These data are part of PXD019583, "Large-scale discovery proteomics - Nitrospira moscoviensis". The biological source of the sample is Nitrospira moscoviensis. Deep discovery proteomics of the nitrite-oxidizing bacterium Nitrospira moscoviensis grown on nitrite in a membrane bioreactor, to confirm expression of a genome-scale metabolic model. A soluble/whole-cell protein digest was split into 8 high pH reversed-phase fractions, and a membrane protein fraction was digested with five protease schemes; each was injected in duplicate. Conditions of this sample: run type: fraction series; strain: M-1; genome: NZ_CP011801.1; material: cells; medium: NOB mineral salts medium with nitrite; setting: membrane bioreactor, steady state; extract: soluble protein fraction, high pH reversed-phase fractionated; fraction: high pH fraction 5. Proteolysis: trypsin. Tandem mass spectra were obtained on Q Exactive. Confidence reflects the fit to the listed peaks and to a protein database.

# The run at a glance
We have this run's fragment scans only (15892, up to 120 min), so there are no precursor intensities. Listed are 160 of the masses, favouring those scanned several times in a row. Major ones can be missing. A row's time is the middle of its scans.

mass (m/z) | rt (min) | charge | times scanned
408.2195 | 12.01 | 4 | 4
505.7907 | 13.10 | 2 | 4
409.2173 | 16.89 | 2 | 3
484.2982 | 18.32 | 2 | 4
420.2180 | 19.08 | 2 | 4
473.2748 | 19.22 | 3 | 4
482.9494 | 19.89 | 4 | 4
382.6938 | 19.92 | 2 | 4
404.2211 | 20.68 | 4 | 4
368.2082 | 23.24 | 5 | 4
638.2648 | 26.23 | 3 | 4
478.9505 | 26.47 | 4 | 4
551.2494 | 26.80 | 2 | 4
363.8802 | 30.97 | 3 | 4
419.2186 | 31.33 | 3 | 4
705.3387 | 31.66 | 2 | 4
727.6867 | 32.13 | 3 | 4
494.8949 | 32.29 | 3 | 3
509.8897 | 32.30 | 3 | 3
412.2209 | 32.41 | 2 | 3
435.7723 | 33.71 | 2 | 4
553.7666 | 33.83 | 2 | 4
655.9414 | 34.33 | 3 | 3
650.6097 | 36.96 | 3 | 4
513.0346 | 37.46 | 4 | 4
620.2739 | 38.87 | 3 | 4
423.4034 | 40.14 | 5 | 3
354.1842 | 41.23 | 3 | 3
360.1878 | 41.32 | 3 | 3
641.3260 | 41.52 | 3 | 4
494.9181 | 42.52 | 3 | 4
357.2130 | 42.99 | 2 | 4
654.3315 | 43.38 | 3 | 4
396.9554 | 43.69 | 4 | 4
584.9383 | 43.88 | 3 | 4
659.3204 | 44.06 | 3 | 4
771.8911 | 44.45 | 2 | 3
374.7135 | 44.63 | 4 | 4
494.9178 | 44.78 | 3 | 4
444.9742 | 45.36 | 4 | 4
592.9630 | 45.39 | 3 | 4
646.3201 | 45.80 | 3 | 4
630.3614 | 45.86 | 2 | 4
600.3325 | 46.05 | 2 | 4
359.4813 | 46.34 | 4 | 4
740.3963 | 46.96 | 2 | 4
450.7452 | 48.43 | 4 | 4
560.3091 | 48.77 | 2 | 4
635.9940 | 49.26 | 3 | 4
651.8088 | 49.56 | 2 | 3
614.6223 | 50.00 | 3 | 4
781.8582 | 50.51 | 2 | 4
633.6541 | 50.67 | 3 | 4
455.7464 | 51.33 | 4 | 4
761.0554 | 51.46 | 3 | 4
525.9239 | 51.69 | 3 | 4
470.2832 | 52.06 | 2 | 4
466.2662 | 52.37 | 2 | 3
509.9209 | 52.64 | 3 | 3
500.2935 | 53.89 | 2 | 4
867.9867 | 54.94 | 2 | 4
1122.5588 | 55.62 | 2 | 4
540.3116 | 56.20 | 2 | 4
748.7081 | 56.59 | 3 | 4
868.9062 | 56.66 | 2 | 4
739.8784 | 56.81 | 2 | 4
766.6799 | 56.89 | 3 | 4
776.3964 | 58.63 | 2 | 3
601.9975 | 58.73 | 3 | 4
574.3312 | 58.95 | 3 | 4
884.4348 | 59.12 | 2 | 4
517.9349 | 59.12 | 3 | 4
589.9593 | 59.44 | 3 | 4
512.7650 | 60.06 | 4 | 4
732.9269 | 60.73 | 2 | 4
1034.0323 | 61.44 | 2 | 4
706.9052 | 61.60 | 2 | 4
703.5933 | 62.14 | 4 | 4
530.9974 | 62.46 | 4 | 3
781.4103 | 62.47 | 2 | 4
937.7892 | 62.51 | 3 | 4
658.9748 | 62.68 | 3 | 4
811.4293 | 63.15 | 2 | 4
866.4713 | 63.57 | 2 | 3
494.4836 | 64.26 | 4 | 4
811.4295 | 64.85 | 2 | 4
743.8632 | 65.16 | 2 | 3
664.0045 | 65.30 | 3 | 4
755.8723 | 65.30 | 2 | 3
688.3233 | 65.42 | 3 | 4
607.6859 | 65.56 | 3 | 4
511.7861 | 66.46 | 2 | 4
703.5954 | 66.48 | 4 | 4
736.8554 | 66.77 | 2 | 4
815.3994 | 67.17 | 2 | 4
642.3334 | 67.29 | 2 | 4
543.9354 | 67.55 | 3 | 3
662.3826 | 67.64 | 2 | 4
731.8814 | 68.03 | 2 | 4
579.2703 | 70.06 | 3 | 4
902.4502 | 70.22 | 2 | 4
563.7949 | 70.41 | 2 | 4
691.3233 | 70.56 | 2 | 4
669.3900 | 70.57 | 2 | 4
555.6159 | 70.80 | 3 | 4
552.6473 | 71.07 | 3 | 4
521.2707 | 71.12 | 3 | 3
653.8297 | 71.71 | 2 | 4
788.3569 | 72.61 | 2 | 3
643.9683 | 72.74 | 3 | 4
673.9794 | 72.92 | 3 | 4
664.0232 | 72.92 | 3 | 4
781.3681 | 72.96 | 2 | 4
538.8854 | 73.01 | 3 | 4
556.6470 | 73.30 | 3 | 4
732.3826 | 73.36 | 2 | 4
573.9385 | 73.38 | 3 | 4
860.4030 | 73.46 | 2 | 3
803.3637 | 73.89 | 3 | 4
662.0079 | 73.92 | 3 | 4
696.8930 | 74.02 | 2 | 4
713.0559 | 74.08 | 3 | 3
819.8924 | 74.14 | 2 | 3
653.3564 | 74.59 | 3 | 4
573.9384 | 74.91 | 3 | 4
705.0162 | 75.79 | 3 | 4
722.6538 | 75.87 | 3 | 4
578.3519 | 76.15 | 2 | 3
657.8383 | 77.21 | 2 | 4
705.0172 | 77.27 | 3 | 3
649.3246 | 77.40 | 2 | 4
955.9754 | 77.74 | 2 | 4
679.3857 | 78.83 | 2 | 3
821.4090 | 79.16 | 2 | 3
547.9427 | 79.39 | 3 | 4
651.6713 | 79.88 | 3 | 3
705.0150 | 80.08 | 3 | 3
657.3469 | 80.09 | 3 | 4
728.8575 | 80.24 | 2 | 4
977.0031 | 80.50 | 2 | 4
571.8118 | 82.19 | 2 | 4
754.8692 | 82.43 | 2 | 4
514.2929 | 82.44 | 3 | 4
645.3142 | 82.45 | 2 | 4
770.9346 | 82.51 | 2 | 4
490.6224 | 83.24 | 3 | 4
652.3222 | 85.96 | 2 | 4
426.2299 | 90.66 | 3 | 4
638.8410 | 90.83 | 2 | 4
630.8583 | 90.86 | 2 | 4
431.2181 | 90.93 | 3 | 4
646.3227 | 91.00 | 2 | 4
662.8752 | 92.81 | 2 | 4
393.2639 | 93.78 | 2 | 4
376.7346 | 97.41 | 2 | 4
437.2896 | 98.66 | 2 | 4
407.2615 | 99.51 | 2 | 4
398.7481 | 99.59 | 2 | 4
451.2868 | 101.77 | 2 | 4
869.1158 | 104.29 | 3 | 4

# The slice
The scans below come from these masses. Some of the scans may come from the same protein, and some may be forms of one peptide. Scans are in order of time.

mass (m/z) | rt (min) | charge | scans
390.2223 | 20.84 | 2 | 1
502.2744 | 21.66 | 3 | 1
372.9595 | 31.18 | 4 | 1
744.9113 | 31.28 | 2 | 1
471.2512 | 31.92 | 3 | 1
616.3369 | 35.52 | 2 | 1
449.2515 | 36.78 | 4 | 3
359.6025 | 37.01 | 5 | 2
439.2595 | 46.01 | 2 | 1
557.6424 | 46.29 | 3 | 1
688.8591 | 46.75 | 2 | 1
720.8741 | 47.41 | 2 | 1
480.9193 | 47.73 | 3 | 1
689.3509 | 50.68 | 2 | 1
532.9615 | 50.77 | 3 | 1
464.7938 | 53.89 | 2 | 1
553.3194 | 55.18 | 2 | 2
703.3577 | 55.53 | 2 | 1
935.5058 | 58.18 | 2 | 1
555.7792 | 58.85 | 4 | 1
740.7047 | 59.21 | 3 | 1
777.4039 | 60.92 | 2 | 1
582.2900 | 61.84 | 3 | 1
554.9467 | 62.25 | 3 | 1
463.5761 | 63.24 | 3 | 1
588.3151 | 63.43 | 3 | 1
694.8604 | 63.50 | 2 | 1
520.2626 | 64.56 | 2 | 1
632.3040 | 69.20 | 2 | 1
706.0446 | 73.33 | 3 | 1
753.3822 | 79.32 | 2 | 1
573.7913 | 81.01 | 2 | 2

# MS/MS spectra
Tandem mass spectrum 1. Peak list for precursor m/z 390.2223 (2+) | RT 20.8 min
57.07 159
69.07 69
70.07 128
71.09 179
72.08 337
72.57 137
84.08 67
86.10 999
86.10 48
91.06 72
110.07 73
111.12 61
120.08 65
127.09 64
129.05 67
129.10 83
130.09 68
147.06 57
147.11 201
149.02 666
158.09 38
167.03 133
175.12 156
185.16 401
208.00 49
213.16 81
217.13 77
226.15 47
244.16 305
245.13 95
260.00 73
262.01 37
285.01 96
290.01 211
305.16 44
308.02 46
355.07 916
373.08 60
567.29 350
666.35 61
Interpretation: IVGSTFR
Certainty: unlikely, 35%
Other contenders: anything else [likely, 65%]
Protein: Uncharacterized protein (NITMOv2_0555, A0A0K2G7P9), if the peptide is right
Peak assignments:
y1 175.12
y5 567.29
y6 666.35
b2 213.16
y1-NH3 158.09
y2-NH3 305.16
a2 185.16
V immonium 72.08
L/I immonium 86.10
F immonium 120.08

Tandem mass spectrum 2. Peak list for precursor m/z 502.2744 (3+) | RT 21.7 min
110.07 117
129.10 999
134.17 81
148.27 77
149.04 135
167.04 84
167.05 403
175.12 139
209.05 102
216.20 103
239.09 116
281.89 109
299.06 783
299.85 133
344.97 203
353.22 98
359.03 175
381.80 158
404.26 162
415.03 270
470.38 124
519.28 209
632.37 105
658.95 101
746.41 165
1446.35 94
Interpretation: LKEM(ox)QLNLDKTR
Certainty: probable, 90%
Protein: Periplasmic heavy metal sensor (NITMOv2_3763, A0A0K2GH25)
Peak assignments:
y1 175.12
y3 404.26
y4 519.28
y5 632.37
y6 746.41
b3-H2O 353.22

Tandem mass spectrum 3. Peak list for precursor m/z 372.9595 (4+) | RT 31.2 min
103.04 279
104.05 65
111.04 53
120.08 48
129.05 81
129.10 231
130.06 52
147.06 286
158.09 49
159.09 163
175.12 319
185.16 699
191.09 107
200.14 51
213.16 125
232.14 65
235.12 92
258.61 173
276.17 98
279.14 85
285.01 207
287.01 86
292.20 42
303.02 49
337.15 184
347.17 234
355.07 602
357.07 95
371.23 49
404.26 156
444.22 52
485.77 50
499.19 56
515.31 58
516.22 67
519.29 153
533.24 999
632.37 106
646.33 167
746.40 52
Against scan 2, the neutral mass is about 15.99 Da lighter. Shared peaks include scan 2's y1, y3, y4, y5 and y6.
Interpretation: LKEMQLNLDKTR
Certainty: confident, 99%
Protein: Periplasmic heavy metal sensor (NITMOv2_3763, A0A0K2GH25)
Peak assignments:
y1 175.12
y2 276.17
y3 404.26
y4 519.29
y5 632.37
y6 746.40
b3 371.23
b8²⁺ 485.77
y1-NH3 158.09
M immonium 104.05

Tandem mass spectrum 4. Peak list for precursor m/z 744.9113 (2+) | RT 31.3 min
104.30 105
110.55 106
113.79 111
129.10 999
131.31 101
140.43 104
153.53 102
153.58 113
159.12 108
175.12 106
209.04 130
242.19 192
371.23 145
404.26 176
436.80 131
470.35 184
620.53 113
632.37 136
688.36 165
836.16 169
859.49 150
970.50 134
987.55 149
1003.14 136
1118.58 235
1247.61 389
Same neutral mass as scan 3, in a different charge state and at about the same time. The peaks in common include that scan's b3, y1, y3 and y5.
Interpretation: LKEMQLNLDKTR
Certainty: confident, 99%
Protein: Periplasmic heavy metal sensor (NITMOv2_3763, A0A0K2GH25)
Peak assignments:
y1 175.12
y3 404.26
y5 632.37
y7 859.49
y8 987.55
y9 1118.58
b2 242.19
b3 371.23

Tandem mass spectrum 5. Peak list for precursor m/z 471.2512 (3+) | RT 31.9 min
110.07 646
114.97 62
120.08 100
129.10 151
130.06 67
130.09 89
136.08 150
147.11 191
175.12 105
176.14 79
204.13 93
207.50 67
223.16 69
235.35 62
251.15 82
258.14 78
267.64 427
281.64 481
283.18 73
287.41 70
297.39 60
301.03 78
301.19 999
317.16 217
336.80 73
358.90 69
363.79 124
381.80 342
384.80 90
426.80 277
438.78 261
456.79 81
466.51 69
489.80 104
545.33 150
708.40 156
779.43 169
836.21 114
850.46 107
Interpretation: HLSSHAAYGSLLR
Certainty: confident, 99%
Protein: HTH cro/C1-type domain-containing protein (NITMOv2_0121, A0A0K2GKA1)
Peak assignments:
y1 175.12
y5 545.33
y6 708.40
y7 779.43
y8 850.46
b2 251.15
b5²⁺ 281.64
b6²⁺ 317.16
a2 223.16
int(GSL) 258.14
H immonium 110.07
Y immonium 136.08

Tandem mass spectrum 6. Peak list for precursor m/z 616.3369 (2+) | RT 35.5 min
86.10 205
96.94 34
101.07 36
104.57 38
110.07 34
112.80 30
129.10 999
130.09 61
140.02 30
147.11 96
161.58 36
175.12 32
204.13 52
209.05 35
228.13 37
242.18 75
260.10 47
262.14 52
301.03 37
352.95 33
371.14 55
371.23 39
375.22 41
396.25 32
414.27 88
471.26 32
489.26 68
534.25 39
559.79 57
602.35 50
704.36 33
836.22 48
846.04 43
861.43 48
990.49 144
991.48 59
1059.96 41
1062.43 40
Compared with scan 4, the neutral mass is about 257.15 Da lighter. The peaks in common include scan 4's b2 and b3. Moved by the same mass: that scan's y3 to 147.11 (y1 here), y5 to 375.22 (y3 here), y7 to 602.35 (y5 here), y9 to 861.43 (y7 here).
Interpretation: LKEMQLNLDK
Certainty: confident, 99%
Protein: Periplasmic heavy metal sensor (NITMOv2_3763, A0A0K2GH25)
Peak assignments:
y1 147.11
y2 262.14
y3 375.22
y4 489.26
y5 602.35
y7 861.43
y8 990.49
y9²⁺ 559.79
b2 242.18
b3 371.23
y1-H2O 129.10
y1-NH3 130.09
y4-H2O 471.26
L/I immonium 86.10
Q immonium 101.07

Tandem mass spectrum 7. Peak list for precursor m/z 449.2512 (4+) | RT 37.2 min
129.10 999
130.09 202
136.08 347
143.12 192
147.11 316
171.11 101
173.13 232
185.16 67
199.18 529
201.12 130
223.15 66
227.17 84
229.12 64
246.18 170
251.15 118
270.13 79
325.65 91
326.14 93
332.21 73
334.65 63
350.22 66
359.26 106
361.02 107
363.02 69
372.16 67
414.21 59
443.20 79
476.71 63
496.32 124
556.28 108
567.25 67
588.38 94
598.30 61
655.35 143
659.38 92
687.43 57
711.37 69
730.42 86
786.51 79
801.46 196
Interpretation: LLKEN(deam)GHTVAAYHLVK
Certainty: probable, 90%
Protein: Molybdenum cofactor biosynthesis protein B (moaB, A0A0K2GB33)
Peak assignments:
y1 147.11
y2 246.18
y3 359.26
y4 496.32
y5 659.38
y6 730.42
y7 801.46
b2 227.17
y1-H2O 129.10
y1-NH3 130.09
a2 199.18
int(HLV) 350.22
int(AYH) 372.16
int(YHL) 414.21
int(AAYH) 443.20
Y immonium 136.08

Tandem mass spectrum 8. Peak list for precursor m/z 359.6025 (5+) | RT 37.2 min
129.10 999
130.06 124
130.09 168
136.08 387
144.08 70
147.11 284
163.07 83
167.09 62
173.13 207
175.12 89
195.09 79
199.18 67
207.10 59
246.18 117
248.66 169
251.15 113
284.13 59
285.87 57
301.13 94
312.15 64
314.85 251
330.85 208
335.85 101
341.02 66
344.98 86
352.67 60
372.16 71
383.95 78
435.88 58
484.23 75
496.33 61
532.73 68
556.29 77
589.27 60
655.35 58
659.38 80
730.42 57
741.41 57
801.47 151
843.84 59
The same neutral mass as scan 7, at another charge and at about the same time. The peaks in common include that scan's y1, y2, y4, y5, y6 and y7.
Interpretation: LLKEN(deam)GHTVAAYHLVK
Certainty: probable, 90%
Protein: Molybdenum cofactor biosynthesis protein B (moaB, A0A0K2GB33)
Peak assignments:
y1 147.11
y2 246.18
y4 496.33
y4²⁺ 248.66
y5 659.38
y6 730.42
y7 801.47
y1-H2O 129.10
y1-NH3 130.09
a2 199.18
int(AYH) 372.16
Y immonium 136.08

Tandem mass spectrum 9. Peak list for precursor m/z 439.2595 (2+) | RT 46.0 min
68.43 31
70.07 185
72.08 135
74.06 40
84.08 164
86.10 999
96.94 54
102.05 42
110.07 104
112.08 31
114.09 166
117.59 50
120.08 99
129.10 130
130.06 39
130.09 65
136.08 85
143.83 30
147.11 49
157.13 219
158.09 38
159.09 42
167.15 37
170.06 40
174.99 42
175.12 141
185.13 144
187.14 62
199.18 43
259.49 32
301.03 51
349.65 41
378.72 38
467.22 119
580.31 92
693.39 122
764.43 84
Interpretation: LALLYER
Certainty: confident, 99%
Protein: Uncharacterized protein (NITMOv2_1130, A0A0K2G9B3)
Peak assignments:
y1 175.12
y3 467.22
y4 580.31
y5 693.39
y6 764.43
b2 185.13
y1-NH3 158.09
a2 157.13
L/I immonium 86.10
E immonium 102.05
Y immonium 136.08

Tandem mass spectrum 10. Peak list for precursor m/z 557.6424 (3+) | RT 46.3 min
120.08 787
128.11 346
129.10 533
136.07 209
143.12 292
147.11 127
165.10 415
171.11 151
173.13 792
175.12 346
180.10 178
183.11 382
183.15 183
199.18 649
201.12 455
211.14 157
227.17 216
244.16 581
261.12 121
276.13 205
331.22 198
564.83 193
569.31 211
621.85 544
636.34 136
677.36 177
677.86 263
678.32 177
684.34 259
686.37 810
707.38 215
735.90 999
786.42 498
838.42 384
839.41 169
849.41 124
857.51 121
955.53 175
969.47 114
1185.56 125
Interpretation: VTVENGVLTLQGERR
Certainty: confident, 99%
Protein: Heat shock protein, Hsp20 family (NITMOv2_2089, A0A0K2GC20)
Peak assignments:
y1 175.12
y2 331.22
y10²⁺ 564.83
y11²⁺ 621.85
y12²⁺ 686.37
y13²⁺ 735.90
y14²⁺ 786.42
b2 201.12
y8-NH3 955.53
y12-H2O²⁺ 677.36
b2-H2O 183.11
a2 173.13
y12-H2O²⁺ isotope 677.86

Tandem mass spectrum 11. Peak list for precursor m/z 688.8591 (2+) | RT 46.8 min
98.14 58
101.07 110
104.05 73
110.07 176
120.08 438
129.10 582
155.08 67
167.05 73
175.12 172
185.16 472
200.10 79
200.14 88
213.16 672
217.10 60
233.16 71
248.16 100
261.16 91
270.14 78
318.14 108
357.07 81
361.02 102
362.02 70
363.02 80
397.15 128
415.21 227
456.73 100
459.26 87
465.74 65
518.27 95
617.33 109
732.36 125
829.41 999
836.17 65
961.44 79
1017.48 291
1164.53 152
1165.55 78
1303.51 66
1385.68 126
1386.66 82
Interpretation: VLFSTPGSENAVR
Certainty: confident, 99%
Protein: Molybdenum cofactor biosynthesis protein B (moaB, A0A0K2GB33)
Peak assignments:
y1 175.12
y4 459.26
y7 732.36
y8 829.41
y8²⁺ 415.21
y9²⁺ 465.74
y10 1017.48
b2 213.16
y9-H2O²⁺ 456.73
a2 185.16
int(PG) 155.08
int(LF-CO) 233.16
int(LF) 261.16
F immonium 120.08

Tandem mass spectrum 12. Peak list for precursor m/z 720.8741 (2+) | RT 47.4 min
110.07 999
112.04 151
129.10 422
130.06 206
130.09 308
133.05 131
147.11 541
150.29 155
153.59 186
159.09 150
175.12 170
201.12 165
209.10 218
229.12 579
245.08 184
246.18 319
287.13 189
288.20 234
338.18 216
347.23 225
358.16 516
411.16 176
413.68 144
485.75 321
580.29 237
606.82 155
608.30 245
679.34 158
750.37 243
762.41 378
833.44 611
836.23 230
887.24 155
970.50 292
Interpretation: IDELHAAGWTTVK
Certainty: confident, 99%
Protein: Uncharacterized protein (NITMOv2_1458, A0A0K2GAB3)
Peak assignments:
y1 147.11
y2 246.18
y3 347.23
y7 762.41
y8 833.44
y9 970.50
y9²⁺ 485.75
y11²⁺ 606.82
b2 229.12
b3 358.16
b5 608.30
b6 679.34
b7 750.37
y1-H2O 129.10
y1-NH3 130.09
a2 201.12
int(HA) 209.10
int(DE) 245.08
H immonium 110.07
W immonium 159.09

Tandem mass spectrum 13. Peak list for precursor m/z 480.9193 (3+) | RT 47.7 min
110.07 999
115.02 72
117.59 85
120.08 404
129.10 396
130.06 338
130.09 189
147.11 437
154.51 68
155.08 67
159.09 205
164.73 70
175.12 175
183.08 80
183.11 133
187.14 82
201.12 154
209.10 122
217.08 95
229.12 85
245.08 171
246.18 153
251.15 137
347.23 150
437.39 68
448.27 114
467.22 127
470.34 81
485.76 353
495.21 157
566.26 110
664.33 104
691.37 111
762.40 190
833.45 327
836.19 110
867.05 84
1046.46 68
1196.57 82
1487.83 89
The same neutral mass as scan 12, in a different charge state and at about the same time. Shared peaks include scan 12's b2, y1, y2, y3, y8 and y9²⁺.
Interpretation: IDELHAAGWTTVK
Certainty: confident, 99%
Protein: Uncharacterized protein (NITMOv2_1458, A0A0K2GAB3)
Peak assignments:
y1 147.11
y2 246.18
y3 347.23
y4 448.27
y6 691.37
y8 833.45
y9²⁺ 485.76
y12²⁺ 664.33
b2 229.12
y1-H2O 129.10
y1-NH3 130.09
a2 201.12
int(HA) 209.10
int(DE-CO) 217.08
int(DE) 245.08
int(LH) 251.15
int(DELH) 495.21
H immonium 110.07
W immonium 159.09

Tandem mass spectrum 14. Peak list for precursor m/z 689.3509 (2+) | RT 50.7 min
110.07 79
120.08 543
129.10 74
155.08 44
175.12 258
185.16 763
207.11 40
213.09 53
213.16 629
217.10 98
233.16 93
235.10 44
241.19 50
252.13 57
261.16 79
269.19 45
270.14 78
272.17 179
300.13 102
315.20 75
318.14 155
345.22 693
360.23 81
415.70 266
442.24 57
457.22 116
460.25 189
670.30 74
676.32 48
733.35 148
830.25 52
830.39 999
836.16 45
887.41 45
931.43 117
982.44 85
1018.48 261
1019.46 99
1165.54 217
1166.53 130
Relative to scan 11, the neutral mass is about 0.98 Da heavier. Recurring here: that scan's b2 and y1. Shifted by that mass, divided by the ion's charge: that scan's y4 to 460.25, y7 to 733.35, y8 to 830.39, y8²⁺ to 415.70, y10 to 1018.48.
Interpretation: VLFSTPGSEN(deam)AVR
Certainty: confident, 99%
Protein: Molybdenum cofactor biosynthesis protein B (moaB, A0A0K2GB33)
Peak assignments:
y1 175.12
y3 345.22
y4 460.25
y6 676.32
y7 733.35
y8 830.39
y8²⁺ 415.70
y10 1018.48
y11 1165.54
b2 213.16
b3 360.23
y4-H2O 442.24
y9-H2O²⁺ 457.22
a2 185.16
int(PG) 155.08
int(FS-CO) 207.11
int(FS-H2O) 217.10
int(LF-CO) 233.16
int(FS) 235.10
int(LF) 261.16
F immonium 120.08

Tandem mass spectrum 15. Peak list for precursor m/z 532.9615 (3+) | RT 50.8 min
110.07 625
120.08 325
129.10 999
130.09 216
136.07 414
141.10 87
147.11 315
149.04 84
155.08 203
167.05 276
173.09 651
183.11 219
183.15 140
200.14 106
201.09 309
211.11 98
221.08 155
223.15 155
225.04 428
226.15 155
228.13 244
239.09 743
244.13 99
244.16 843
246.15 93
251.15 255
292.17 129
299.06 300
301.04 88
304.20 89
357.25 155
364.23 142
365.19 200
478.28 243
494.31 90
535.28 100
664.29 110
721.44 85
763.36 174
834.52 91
Interpretation: AEYKDGVLNLHLPK
Certainty: confident, 99%
Protein: Heat shock protein, Hsp20 family (NITMOv2_2089, A0A0K2GC20)
Peak assignments:
y1 147.11
y2 244.16
y3 357.25
y4 494.31
y5²⁺ 304.20
y6 721.44
y7 834.52
b2 201.09
b6 664.29
b7 763.36
y1-H2O 129.10
y1-NH3 130.09
y2-H2O 226.15
a2 173.09
int(LN-CO) 200.14
int(LH-CO) 223.15
int(LN) 228.13
int(KD) 244.13
int(LH) 251.15
int(YK) 292.17
int(LHL) 364.23
int(NLH) 365.19
int(LNLH) 478.28
H immonium 110.07
Y immonium 136.07

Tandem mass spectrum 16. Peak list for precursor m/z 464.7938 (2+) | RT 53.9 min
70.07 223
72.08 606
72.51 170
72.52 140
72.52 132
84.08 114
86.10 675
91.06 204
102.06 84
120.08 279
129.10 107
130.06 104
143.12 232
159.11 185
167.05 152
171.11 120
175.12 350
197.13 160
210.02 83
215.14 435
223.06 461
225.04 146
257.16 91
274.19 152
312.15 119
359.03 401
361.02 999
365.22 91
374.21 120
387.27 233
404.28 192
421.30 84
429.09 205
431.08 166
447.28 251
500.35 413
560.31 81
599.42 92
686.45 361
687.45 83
Interpretation: ELSVLIVR
Certainty: confident, 99%
Protein: N5-carboxyaminoimidazole ribonucleotide synthase (purK, A0A0K2GJ53)
Peak assignments:
y1 175.12
y2 274.19
y3 387.27
y4 500.35
y5 599.42
y6 686.45
y2-NH3 257.16
b3-H2O 312.15
a1 102.06
a2 215.14
V immonium 72.08
L/I immonium 86.10

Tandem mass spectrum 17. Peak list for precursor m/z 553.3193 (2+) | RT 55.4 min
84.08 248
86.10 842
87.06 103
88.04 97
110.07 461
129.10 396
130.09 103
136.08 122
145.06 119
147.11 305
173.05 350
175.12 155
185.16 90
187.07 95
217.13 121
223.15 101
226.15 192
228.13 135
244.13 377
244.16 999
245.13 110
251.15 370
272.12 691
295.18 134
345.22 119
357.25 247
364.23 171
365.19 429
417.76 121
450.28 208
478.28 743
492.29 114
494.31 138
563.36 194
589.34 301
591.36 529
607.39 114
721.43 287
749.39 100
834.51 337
Relative to scan 15, this peptide measures about 491.24 Da lighter. Shared peaks include scan 15's y1, y2, y3, y4, y6 and y7. Shifted by that mass: scan 15's b6 to 173.05 (b2 here), b7 to 272.12 (b3 here).
Interpretation: DGVLNLHLPK
Certainty: confident, 99%
Protein: Heat shock protein, Hsp20 family (NITMOv2_2089, A0A0K2GC20)
Peak assignments:
y1 147.11
y2 244.16
y3 357.25
y4 494.31
y5 607.39
y6 721.43
y7 834.51
y7²⁺ 417.76
b2 173.05
b3 272.12
b7 749.39
y1-H2O 129.10
y1-NH3 130.09
y2-H2O 226.15
a1 88.04
a2 145.06
a3 244.13
int(LH-CO) 223.15
int(LN) 228.13
int(LH) 251.15
int(LHL) 364.23
int(NLH) 365.19
int(LNLH) 478.28
K-NH3 immonium 84.08
L/I immonium 86.10
N immonium 87.06
H immonium 110.07

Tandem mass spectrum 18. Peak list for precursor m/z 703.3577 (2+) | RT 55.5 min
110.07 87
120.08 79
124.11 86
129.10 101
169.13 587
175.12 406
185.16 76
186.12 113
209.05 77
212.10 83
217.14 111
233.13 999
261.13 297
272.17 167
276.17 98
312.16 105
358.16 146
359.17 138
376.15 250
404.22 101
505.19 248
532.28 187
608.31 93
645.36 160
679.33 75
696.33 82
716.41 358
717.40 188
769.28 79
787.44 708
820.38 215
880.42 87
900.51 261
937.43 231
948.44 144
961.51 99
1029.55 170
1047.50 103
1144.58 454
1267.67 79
Interpretation: M(ox)IDELAALQQTR with an M+1 precursor
Certainty: confident, 99%
Protein: Anhydro-N-acetylmuramic acid kinase (anmK, A0A0K2G7A3)
Peak assignments:
y1 175.12
y2 276.17
y3 404.22
y4 532.28
y5 645.36
y6 716.41
y7 787.44
y8 900.51
y9 1029.55
y10 1144.58
b2 261.13
b3 376.15
b4 505.19
a2 233.13
int(IDE) 358.16

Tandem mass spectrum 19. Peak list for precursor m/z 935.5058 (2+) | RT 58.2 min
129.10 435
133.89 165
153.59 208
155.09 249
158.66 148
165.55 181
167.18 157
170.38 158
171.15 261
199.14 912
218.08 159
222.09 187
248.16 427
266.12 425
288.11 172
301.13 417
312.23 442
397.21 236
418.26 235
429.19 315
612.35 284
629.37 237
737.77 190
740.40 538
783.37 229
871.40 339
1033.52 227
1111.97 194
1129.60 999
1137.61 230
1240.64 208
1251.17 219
Interpretation: VVIYHQPALDVTDAVTK with an M+1 precursor
Certainty: probable, 90%
Protein: Putative Outer membrane chaperone Skp (NITMOv2_3538, A0A0K2GG53)
Peak assignments:
y2 248.16
y4 418.26
y11 1129.60
b2 199.14
b3 312.23
b5 612.35
b6 740.40
y1-H2O 129.10
y12-NH3 1240.64
a2 171.15
int(HQ) 266.12
int(YH) 301.13
int(PALD) 397.21
int(YHQ) 429.19

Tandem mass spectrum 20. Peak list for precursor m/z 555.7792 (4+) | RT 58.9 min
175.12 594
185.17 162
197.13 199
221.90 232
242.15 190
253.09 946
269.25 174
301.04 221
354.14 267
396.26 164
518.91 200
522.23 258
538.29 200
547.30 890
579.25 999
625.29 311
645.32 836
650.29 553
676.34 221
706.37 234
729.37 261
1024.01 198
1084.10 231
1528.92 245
Interpretation: DHGTTLVLVTHDPALAGSMER
Certainty: probable, 90%
Protein: Putative transporter subunit: ATP-binding component of ABC superfamily (ybbA, A0A0K2G6Z6)
Peak assignments:
y1 175.12
y4 522.23
y5 579.25
y6 650.29
b2 253.09
b6 625.29
b12²⁺ 645.32
b14²⁺ 729.37
int(LAG) 242.15
int(THD) 354.14

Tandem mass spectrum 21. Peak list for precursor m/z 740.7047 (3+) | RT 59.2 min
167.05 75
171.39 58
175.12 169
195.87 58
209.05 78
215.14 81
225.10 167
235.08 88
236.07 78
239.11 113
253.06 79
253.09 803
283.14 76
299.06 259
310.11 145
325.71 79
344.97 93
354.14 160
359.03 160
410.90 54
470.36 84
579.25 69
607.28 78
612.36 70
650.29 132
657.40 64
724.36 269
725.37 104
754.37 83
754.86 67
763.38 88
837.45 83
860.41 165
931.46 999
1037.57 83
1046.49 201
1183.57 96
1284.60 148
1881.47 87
Same neutral mass as scan 20, in a different charge state and at about the same time. Recurring here: scan 20's b2, y1, y5 and y6.
Interpretation: DHGTTLVLVTHDPALAGSMER
Certainty: confident, 99%
Protein: Putative transporter subunit: ATP-binding component of ABC superfamily (ybbA, A0A0K2G6Z6)
Peak assignments:
y1 175.12
y5 579.25
y6 650.29
y7 763.38
y9 931.46
y10 1046.49
y11 1183.57
y12 1284.60
b2 253.09
b3 310.11
b7 724.36
b8 837.45
b10 1037.57
b2-H2O 235.08
b6-H2O 607.28
a2 225.10
int(TL) 215.14
int(TH) 239.11
int(THD) 354.14

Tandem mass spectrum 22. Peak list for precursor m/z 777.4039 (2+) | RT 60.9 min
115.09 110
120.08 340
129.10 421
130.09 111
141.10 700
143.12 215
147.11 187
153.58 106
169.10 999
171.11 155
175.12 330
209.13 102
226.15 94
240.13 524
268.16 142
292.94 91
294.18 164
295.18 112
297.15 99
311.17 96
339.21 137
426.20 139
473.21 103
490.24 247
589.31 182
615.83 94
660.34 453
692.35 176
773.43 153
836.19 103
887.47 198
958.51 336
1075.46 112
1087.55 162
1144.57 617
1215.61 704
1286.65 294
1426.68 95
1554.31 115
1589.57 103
Interpretation: VAPAAGEANLAVWER
Certainty: confident, 99%
Protein: Uncharacterized protein (NITMOv2_1458, A0A0K2GAB3)
Peak assignments:
y1 175.12
y3 490.24
y4 589.31
y5 660.34
y6 773.43
y7 887.47
y8 958.51
y9 1087.55
y10 1144.57
y11 1215.61
y12 1286.65
y13²⁺ 692.35
b2 171.11
b3 268.16
b4 339.21
y3-NH3 473.21
a2 143.12
int(AP-CO) 141.10
int(AP) 169.10
int(APA) 240.13
int(PAAG) 297.15

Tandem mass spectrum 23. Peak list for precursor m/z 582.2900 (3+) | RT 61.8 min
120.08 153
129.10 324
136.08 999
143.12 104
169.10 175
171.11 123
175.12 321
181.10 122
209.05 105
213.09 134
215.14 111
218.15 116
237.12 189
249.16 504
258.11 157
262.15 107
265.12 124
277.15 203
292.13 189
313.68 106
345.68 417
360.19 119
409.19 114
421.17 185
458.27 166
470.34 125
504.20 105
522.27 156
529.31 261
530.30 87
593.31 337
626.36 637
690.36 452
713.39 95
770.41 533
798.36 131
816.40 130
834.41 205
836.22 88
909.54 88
Interpretation: YLTYQEIGSPAIM(ox)SR
Certainty: confident, 99%
Protein: Molybdenum cofactor biosynthesis protein B (moaB, A0A0K2GB33)
Peak assignments:
y1 175.12
y2 262.15
y3 409.19
y4 522.27
y5 593.31
y6 690.36
y6²⁺ 345.68
y8 834.41
b2 277.15
b6 798.36
y4-CH4SO 458.27
y5-CH4SO 529.31
y6-CH4SO 626.36
y6-CH4SO²⁺ 313.68
y8-CH4SO 770.41
y8-H2O 816.40
b3-H2O 360.19
a2 249.16
int(IG-CO) 143.12
int(PA) 169.10
int(IG) 171.11
int(LT) 215.14
int(TY-CO) 237.12
int(QE) 258.11
int(TY) 265.12
int(YQ) 292.13
int(YQE) 421.17
Y immonium 136.08

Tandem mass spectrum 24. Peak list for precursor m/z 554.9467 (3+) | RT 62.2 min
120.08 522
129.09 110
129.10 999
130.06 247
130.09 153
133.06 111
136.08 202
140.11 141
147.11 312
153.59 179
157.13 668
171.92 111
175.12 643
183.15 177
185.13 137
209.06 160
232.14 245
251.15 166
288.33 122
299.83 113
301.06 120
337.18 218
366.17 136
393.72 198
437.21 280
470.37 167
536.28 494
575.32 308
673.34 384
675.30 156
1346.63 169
Interpretation: unknown

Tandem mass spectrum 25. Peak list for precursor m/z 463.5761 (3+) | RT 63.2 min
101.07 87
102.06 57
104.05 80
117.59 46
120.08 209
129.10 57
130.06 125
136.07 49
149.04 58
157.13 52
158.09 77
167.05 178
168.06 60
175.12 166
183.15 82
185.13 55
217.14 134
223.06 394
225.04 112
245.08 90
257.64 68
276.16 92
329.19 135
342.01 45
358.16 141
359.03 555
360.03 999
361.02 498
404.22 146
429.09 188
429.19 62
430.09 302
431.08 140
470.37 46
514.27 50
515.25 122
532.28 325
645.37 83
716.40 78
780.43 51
Interpretation: MIDELAALQQTR
Certainty: confident, 99%
Protein: Anhydro-N-acetylmuramic acid kinase (anmK, A0A0K2G7A3)
Peak assignments:
y1 175.12
y2 276.16
y3 404.22
y4 532.28
y5 645.37
y6 716.40
y1-NH3 158.09
y4-H2O 514.27
y4-NH3 515.25
y4-H2O²⁺ 257.64
a2 217.14
int(IDE) 358.16
int(DELA) 429.19
Q immonium 101.07
E immonium 102.06
M immonium 104.05

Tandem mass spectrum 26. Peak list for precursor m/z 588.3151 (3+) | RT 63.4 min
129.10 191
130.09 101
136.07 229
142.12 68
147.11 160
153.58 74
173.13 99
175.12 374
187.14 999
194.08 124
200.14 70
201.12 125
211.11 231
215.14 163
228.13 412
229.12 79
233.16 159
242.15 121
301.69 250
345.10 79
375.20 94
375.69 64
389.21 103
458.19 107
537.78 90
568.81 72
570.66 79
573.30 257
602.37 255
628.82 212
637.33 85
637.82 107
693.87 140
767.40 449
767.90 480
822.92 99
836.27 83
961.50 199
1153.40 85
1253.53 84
Interpretation: VQFLQAVEEDGTLRR with an M+2 precursor
Certainty: confident, 99%
Protein: Putative Glycosyl hydrolase, family 13 (NITMOv2_1021, A0A0K2G926)
Peak assignments:
y1 175.12
y5 602.37
y5²⁺ 301.69
y9²⁺ 537.78
y10²⁺ 573.30
y11²⁺ 637.33
y12²⁺ 693.87
y13²⁺ 767.40
b2 228.13
b3 375.20
y11-NH3²⁺ 628.82
y14-NH3²⁺ 822.92
b2-NH3 211.11
a2 200.14
int(TL-CO) 187.14
int(VE-CO) 201.12
int(TL) 215.14
int(VE) 229.12
int(LQ) 242.15
int(QFL) 389.21
y11²⁺ isotope 637.82
y13²⁺ isotope 767.90

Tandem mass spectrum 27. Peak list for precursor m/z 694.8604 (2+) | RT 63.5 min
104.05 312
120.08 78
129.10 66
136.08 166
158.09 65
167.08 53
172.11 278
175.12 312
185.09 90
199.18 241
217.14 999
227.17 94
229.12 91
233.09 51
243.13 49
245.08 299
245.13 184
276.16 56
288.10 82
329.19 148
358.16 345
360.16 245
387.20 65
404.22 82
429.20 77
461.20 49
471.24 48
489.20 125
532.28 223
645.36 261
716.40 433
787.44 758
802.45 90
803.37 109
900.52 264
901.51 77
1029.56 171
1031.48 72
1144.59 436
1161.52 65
Same neutral mass as scan 25, at another charge and at about the same time. The peaks in common include scan 25's y1, y2, y3, y4, y5 and y6.
Interpretation: MIDELAALQQTR
Certainty: confident, 99%
Protein: Anhydro-N-acetylmuramic acid kinase (anmK, A0A0K2G7A3)
Peak assignments:
y1 175.12
y2 276.16
y3 404.22
y4 532.28
y5 645.36
y6 716.40
y7 787.44
y8 900.52
y9 1029.56
y10 1144.59
b2 245.13
b3 360.16
b4 489.20
y1-NH3 158.09
y3-NH3 387.20
a2 217.14
a4 461.20
int(ID) 229.12
int(EL) 243.13
int(DE) 245.08
int(IDE) 358.16
int(DELA) 429.20
int(IDEL) 471.24
M immonium 104.05

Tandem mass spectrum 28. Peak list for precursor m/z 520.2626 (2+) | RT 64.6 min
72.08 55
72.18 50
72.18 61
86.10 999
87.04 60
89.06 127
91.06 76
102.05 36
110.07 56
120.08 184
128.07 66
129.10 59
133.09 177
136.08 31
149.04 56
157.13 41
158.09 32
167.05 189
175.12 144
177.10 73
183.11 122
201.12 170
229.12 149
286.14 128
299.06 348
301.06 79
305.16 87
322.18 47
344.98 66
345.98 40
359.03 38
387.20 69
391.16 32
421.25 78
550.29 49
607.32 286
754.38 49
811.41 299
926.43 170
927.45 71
Interpretation: LDGFGEVFR
Certainty: confident, 99%
Protein: Molybdenum cofactor biosynthesis protein B (moaB, A0A0K2GB33)
Peak assignments:
y1 175.12
y2 322.18
y3 421.25
y4 550.29
y5 607.32
y6 754.38
y7 811.41
y8 926.43
b2 229.12
b3 286.14
y1-NH3 158.09
y2-NH3 305.16
a2 201.12
int(GFGE) 391.16
V immonium 72.08
L/I immonium 86.10
E immonium 102.05
F immonium 120.08

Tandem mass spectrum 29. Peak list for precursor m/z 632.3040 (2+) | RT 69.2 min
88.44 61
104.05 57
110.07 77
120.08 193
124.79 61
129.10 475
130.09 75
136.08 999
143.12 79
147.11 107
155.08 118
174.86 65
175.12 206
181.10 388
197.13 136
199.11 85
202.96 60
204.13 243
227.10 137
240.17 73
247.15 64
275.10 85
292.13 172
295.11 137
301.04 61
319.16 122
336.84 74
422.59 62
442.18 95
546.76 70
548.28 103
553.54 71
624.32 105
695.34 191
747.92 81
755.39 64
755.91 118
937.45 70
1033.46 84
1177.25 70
Interpretation: YQYMFVIDGK
Certainty: likely, 65%
Other contenders: anything else [unlikely, 35%]
Protein: Putative Glycosyl hydrolase, family 13 (NITMOv2_1021, A0A0K2G926), if the peptide is right
Peak assignments:
y1 147.11
y2 204.13
y3 319.16
b2 292.13
y1-H2O 129.10
y1-NH3 130.09
b2-NH3 275.10
int(YMF) 442.18
M immonium 104.05
F immonium 120.08
Y immonium 136.08

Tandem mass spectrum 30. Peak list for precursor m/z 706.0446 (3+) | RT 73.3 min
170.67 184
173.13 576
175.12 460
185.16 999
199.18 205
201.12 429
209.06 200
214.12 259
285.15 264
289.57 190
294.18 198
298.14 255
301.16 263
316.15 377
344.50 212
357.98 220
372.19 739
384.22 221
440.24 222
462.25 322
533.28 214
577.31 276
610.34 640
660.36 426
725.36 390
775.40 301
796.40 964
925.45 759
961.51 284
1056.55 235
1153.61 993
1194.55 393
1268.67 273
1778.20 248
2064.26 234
Interpretation: LSDLAPLHNPPALDAIEATR with an M+2 precursor
Certainty: probable, 90%
Protein: Acetate kinase (ackA, A0A0K2GDC4)
Peak assignments:
y1 175.12
y6 660.36
y7 775.40
y10 1056.55
y11 1153.61
y11²⁺ 577.31
b2 201.12
b3 316.15
b9 961.51
b3-H2O 298.14
a2 173.13
int(PLHN) 462.25

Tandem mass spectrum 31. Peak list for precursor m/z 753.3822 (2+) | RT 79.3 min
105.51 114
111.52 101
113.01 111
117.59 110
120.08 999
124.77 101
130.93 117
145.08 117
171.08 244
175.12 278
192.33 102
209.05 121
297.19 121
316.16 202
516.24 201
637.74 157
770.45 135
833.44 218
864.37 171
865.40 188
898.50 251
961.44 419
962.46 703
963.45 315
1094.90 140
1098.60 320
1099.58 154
Interpretation: none found

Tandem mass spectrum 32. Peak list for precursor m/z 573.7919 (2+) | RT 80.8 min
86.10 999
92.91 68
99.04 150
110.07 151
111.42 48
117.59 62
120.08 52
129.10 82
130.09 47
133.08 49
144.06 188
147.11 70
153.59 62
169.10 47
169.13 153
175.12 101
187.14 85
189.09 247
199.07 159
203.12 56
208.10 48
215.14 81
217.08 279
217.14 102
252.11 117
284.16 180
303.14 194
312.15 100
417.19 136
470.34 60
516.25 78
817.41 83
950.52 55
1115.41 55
Interpretation: DTLSTLVNHF
Certainty: confident, 99%
Protein: Acetyl-coenzyme A carboxylase carboxyl transferase subunit beta (accD, A0A0K2GA92)
Peak assignments:
y2 303.14
y3 417.19
y4 516.25
b2 217.08
b2-H2O 199.07
b3-H2O 312.15
a2 189.09
int(TL-CO) 187.14
int(TL) 215.14
int(NH) 252.11
L/I immonium 86.10
H immonium 110.07
F immonium 120.08

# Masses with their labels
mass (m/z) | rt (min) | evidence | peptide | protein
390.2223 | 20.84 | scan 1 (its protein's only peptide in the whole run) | IVGSTFR (only a guess) | Uncharacterized protein (A0A0K2G7P9), if the peptide is right (rests on one peptide)
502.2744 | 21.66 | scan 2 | LKEM(ox)QLNLDKTR | Periplasmic heavy metal sensor (A0A0K2GH25)
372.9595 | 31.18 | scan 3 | LKEMQLNLDKTR | Periplasmic heavy metal sensor (A0A0K2GH25)
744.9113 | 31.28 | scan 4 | LKEMQLNLDKTR | Periplasmic heavy metal sensor (A0A0K2GH25)
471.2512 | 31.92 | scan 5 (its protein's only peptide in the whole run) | HLSSHAAYGSLLR | HTH cro/C1-type domain-containing protein (A0A0K2GKA1) (rests on one peptide)
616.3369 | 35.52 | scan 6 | LKEMQLNLDK | Periplasmic heavy metal sensor (A0A0K2GH25)
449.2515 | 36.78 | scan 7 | LLKEN(deam)GHTVAAYHLVK | moaB
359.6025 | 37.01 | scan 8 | LLKEN(deam)GHTVAAYHLVK | moaB
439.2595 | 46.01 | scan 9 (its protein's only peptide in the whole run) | LALLYER | Uncharacterized protein (A0A0K2G9B3) (rests on one peptide)
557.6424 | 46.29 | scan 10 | VTVENGVLTLQGERR | Heat shock protein, Hsp20 family (A0A0K2GC20)
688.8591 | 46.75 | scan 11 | VLFSTPGSENAVR | moaB
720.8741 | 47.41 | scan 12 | IDELHAAGWTTVK | Uncharacterized protein (A0A0K2GAB3)
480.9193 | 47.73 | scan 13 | IDELHAAGWTTVK | Uncharacterized protein (A0A0K2GAB3)
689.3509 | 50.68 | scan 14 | VLFSTPGSEN(deam)AVR | moaB
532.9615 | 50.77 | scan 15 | AEYKDGVLNLHLPK | Heat shock protein, Hsp20 family (A0A0K2GC20)
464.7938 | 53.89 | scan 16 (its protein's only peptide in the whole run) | ELSVLIVR | purK (rests on one peptide)
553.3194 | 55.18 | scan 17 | DGVLNLHLPK | Heat shock protein, Hsp20 family (A0A0K2GC20)
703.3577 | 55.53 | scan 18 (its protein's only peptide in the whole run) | M(ox)IDELAALQQTR with an M+1 precursor | anmK (rests on one peptide)
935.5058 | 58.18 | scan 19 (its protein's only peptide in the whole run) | VVIYHQPALDVTDAVTK with an M+1 precursor | Putative Outer membrane chaperone Skp (A0A0K2GG53) (rests on one peptide)
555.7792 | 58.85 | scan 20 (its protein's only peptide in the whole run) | DHGTTLVLVTHDPALAGSMER | ybbA (rests on one peptide)
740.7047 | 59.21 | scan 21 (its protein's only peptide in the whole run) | DHGTTLVLVTHDPALAGSMER | ybbA (rests on one peptide)
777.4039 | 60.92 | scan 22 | VAPAAGEANLAVWER | Uncharacterized protein (A0A0K2GAB3)
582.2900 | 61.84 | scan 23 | YLTYQEIGSPAIM(ox)SR | moaB
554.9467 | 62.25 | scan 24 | unknown | -
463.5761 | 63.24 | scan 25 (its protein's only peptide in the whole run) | MIDELAALQQTR | anmK (rests on one peptide)
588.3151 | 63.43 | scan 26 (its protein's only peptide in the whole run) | VQFLQAVEEDGTLRR with an M+2 precursor | Putative Glycosyl hydrolase, family 13 (A0A0K2G926) (rests on one peptide)
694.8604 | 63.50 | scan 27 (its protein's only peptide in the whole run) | MIDELAALQQTR | anmK (rests on one peptide)
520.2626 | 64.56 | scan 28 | LDGFGEVFR | moaB
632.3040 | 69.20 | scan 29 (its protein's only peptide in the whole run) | YQYMFVIDGK (uncertain) | Putative Glycosyl hydrolase, family 13 (A0A0K2G926), if the peptide is right (rests on one peptide)
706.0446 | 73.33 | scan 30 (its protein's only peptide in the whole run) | LSDLAPLHNPPALDAIEATR with an M+2 precursor | ackA (rests on one peptide)
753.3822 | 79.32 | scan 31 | unknown | -
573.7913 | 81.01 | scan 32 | DTLSTLVNHF | accD

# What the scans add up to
- Scans 2, 3, 4 and 6: 2 peptides of Periplasmic heavy metal sensor (NITMOv2_3763, A0A0K2GH25). These scans cover residues 82-93 of its 210 residues.
- Scans 7, 8, 11, 14, 23 and 28: 4 peptides of Molybdenum cofactor biosynthesis protein B (moaB, A0A0K2GB33). These scans cover residues 42-57, 105-128 and 138-150 of its 170 residues.
- Scans 10, 15 and 17: 3 peptides of Heat shock protein, Hsp20 family (NITMOv2_2089, A0A0K2GC20). These scans cover residues 70-84 and 121-134 of its 148 residues.
- Scans 12, 13 and 22: 2 peptides of Uncharacterized protein (NITMOv2_1458, A0A0K2GAB3). These scans cover residues 112-126 and 226-238 of its 287 residues.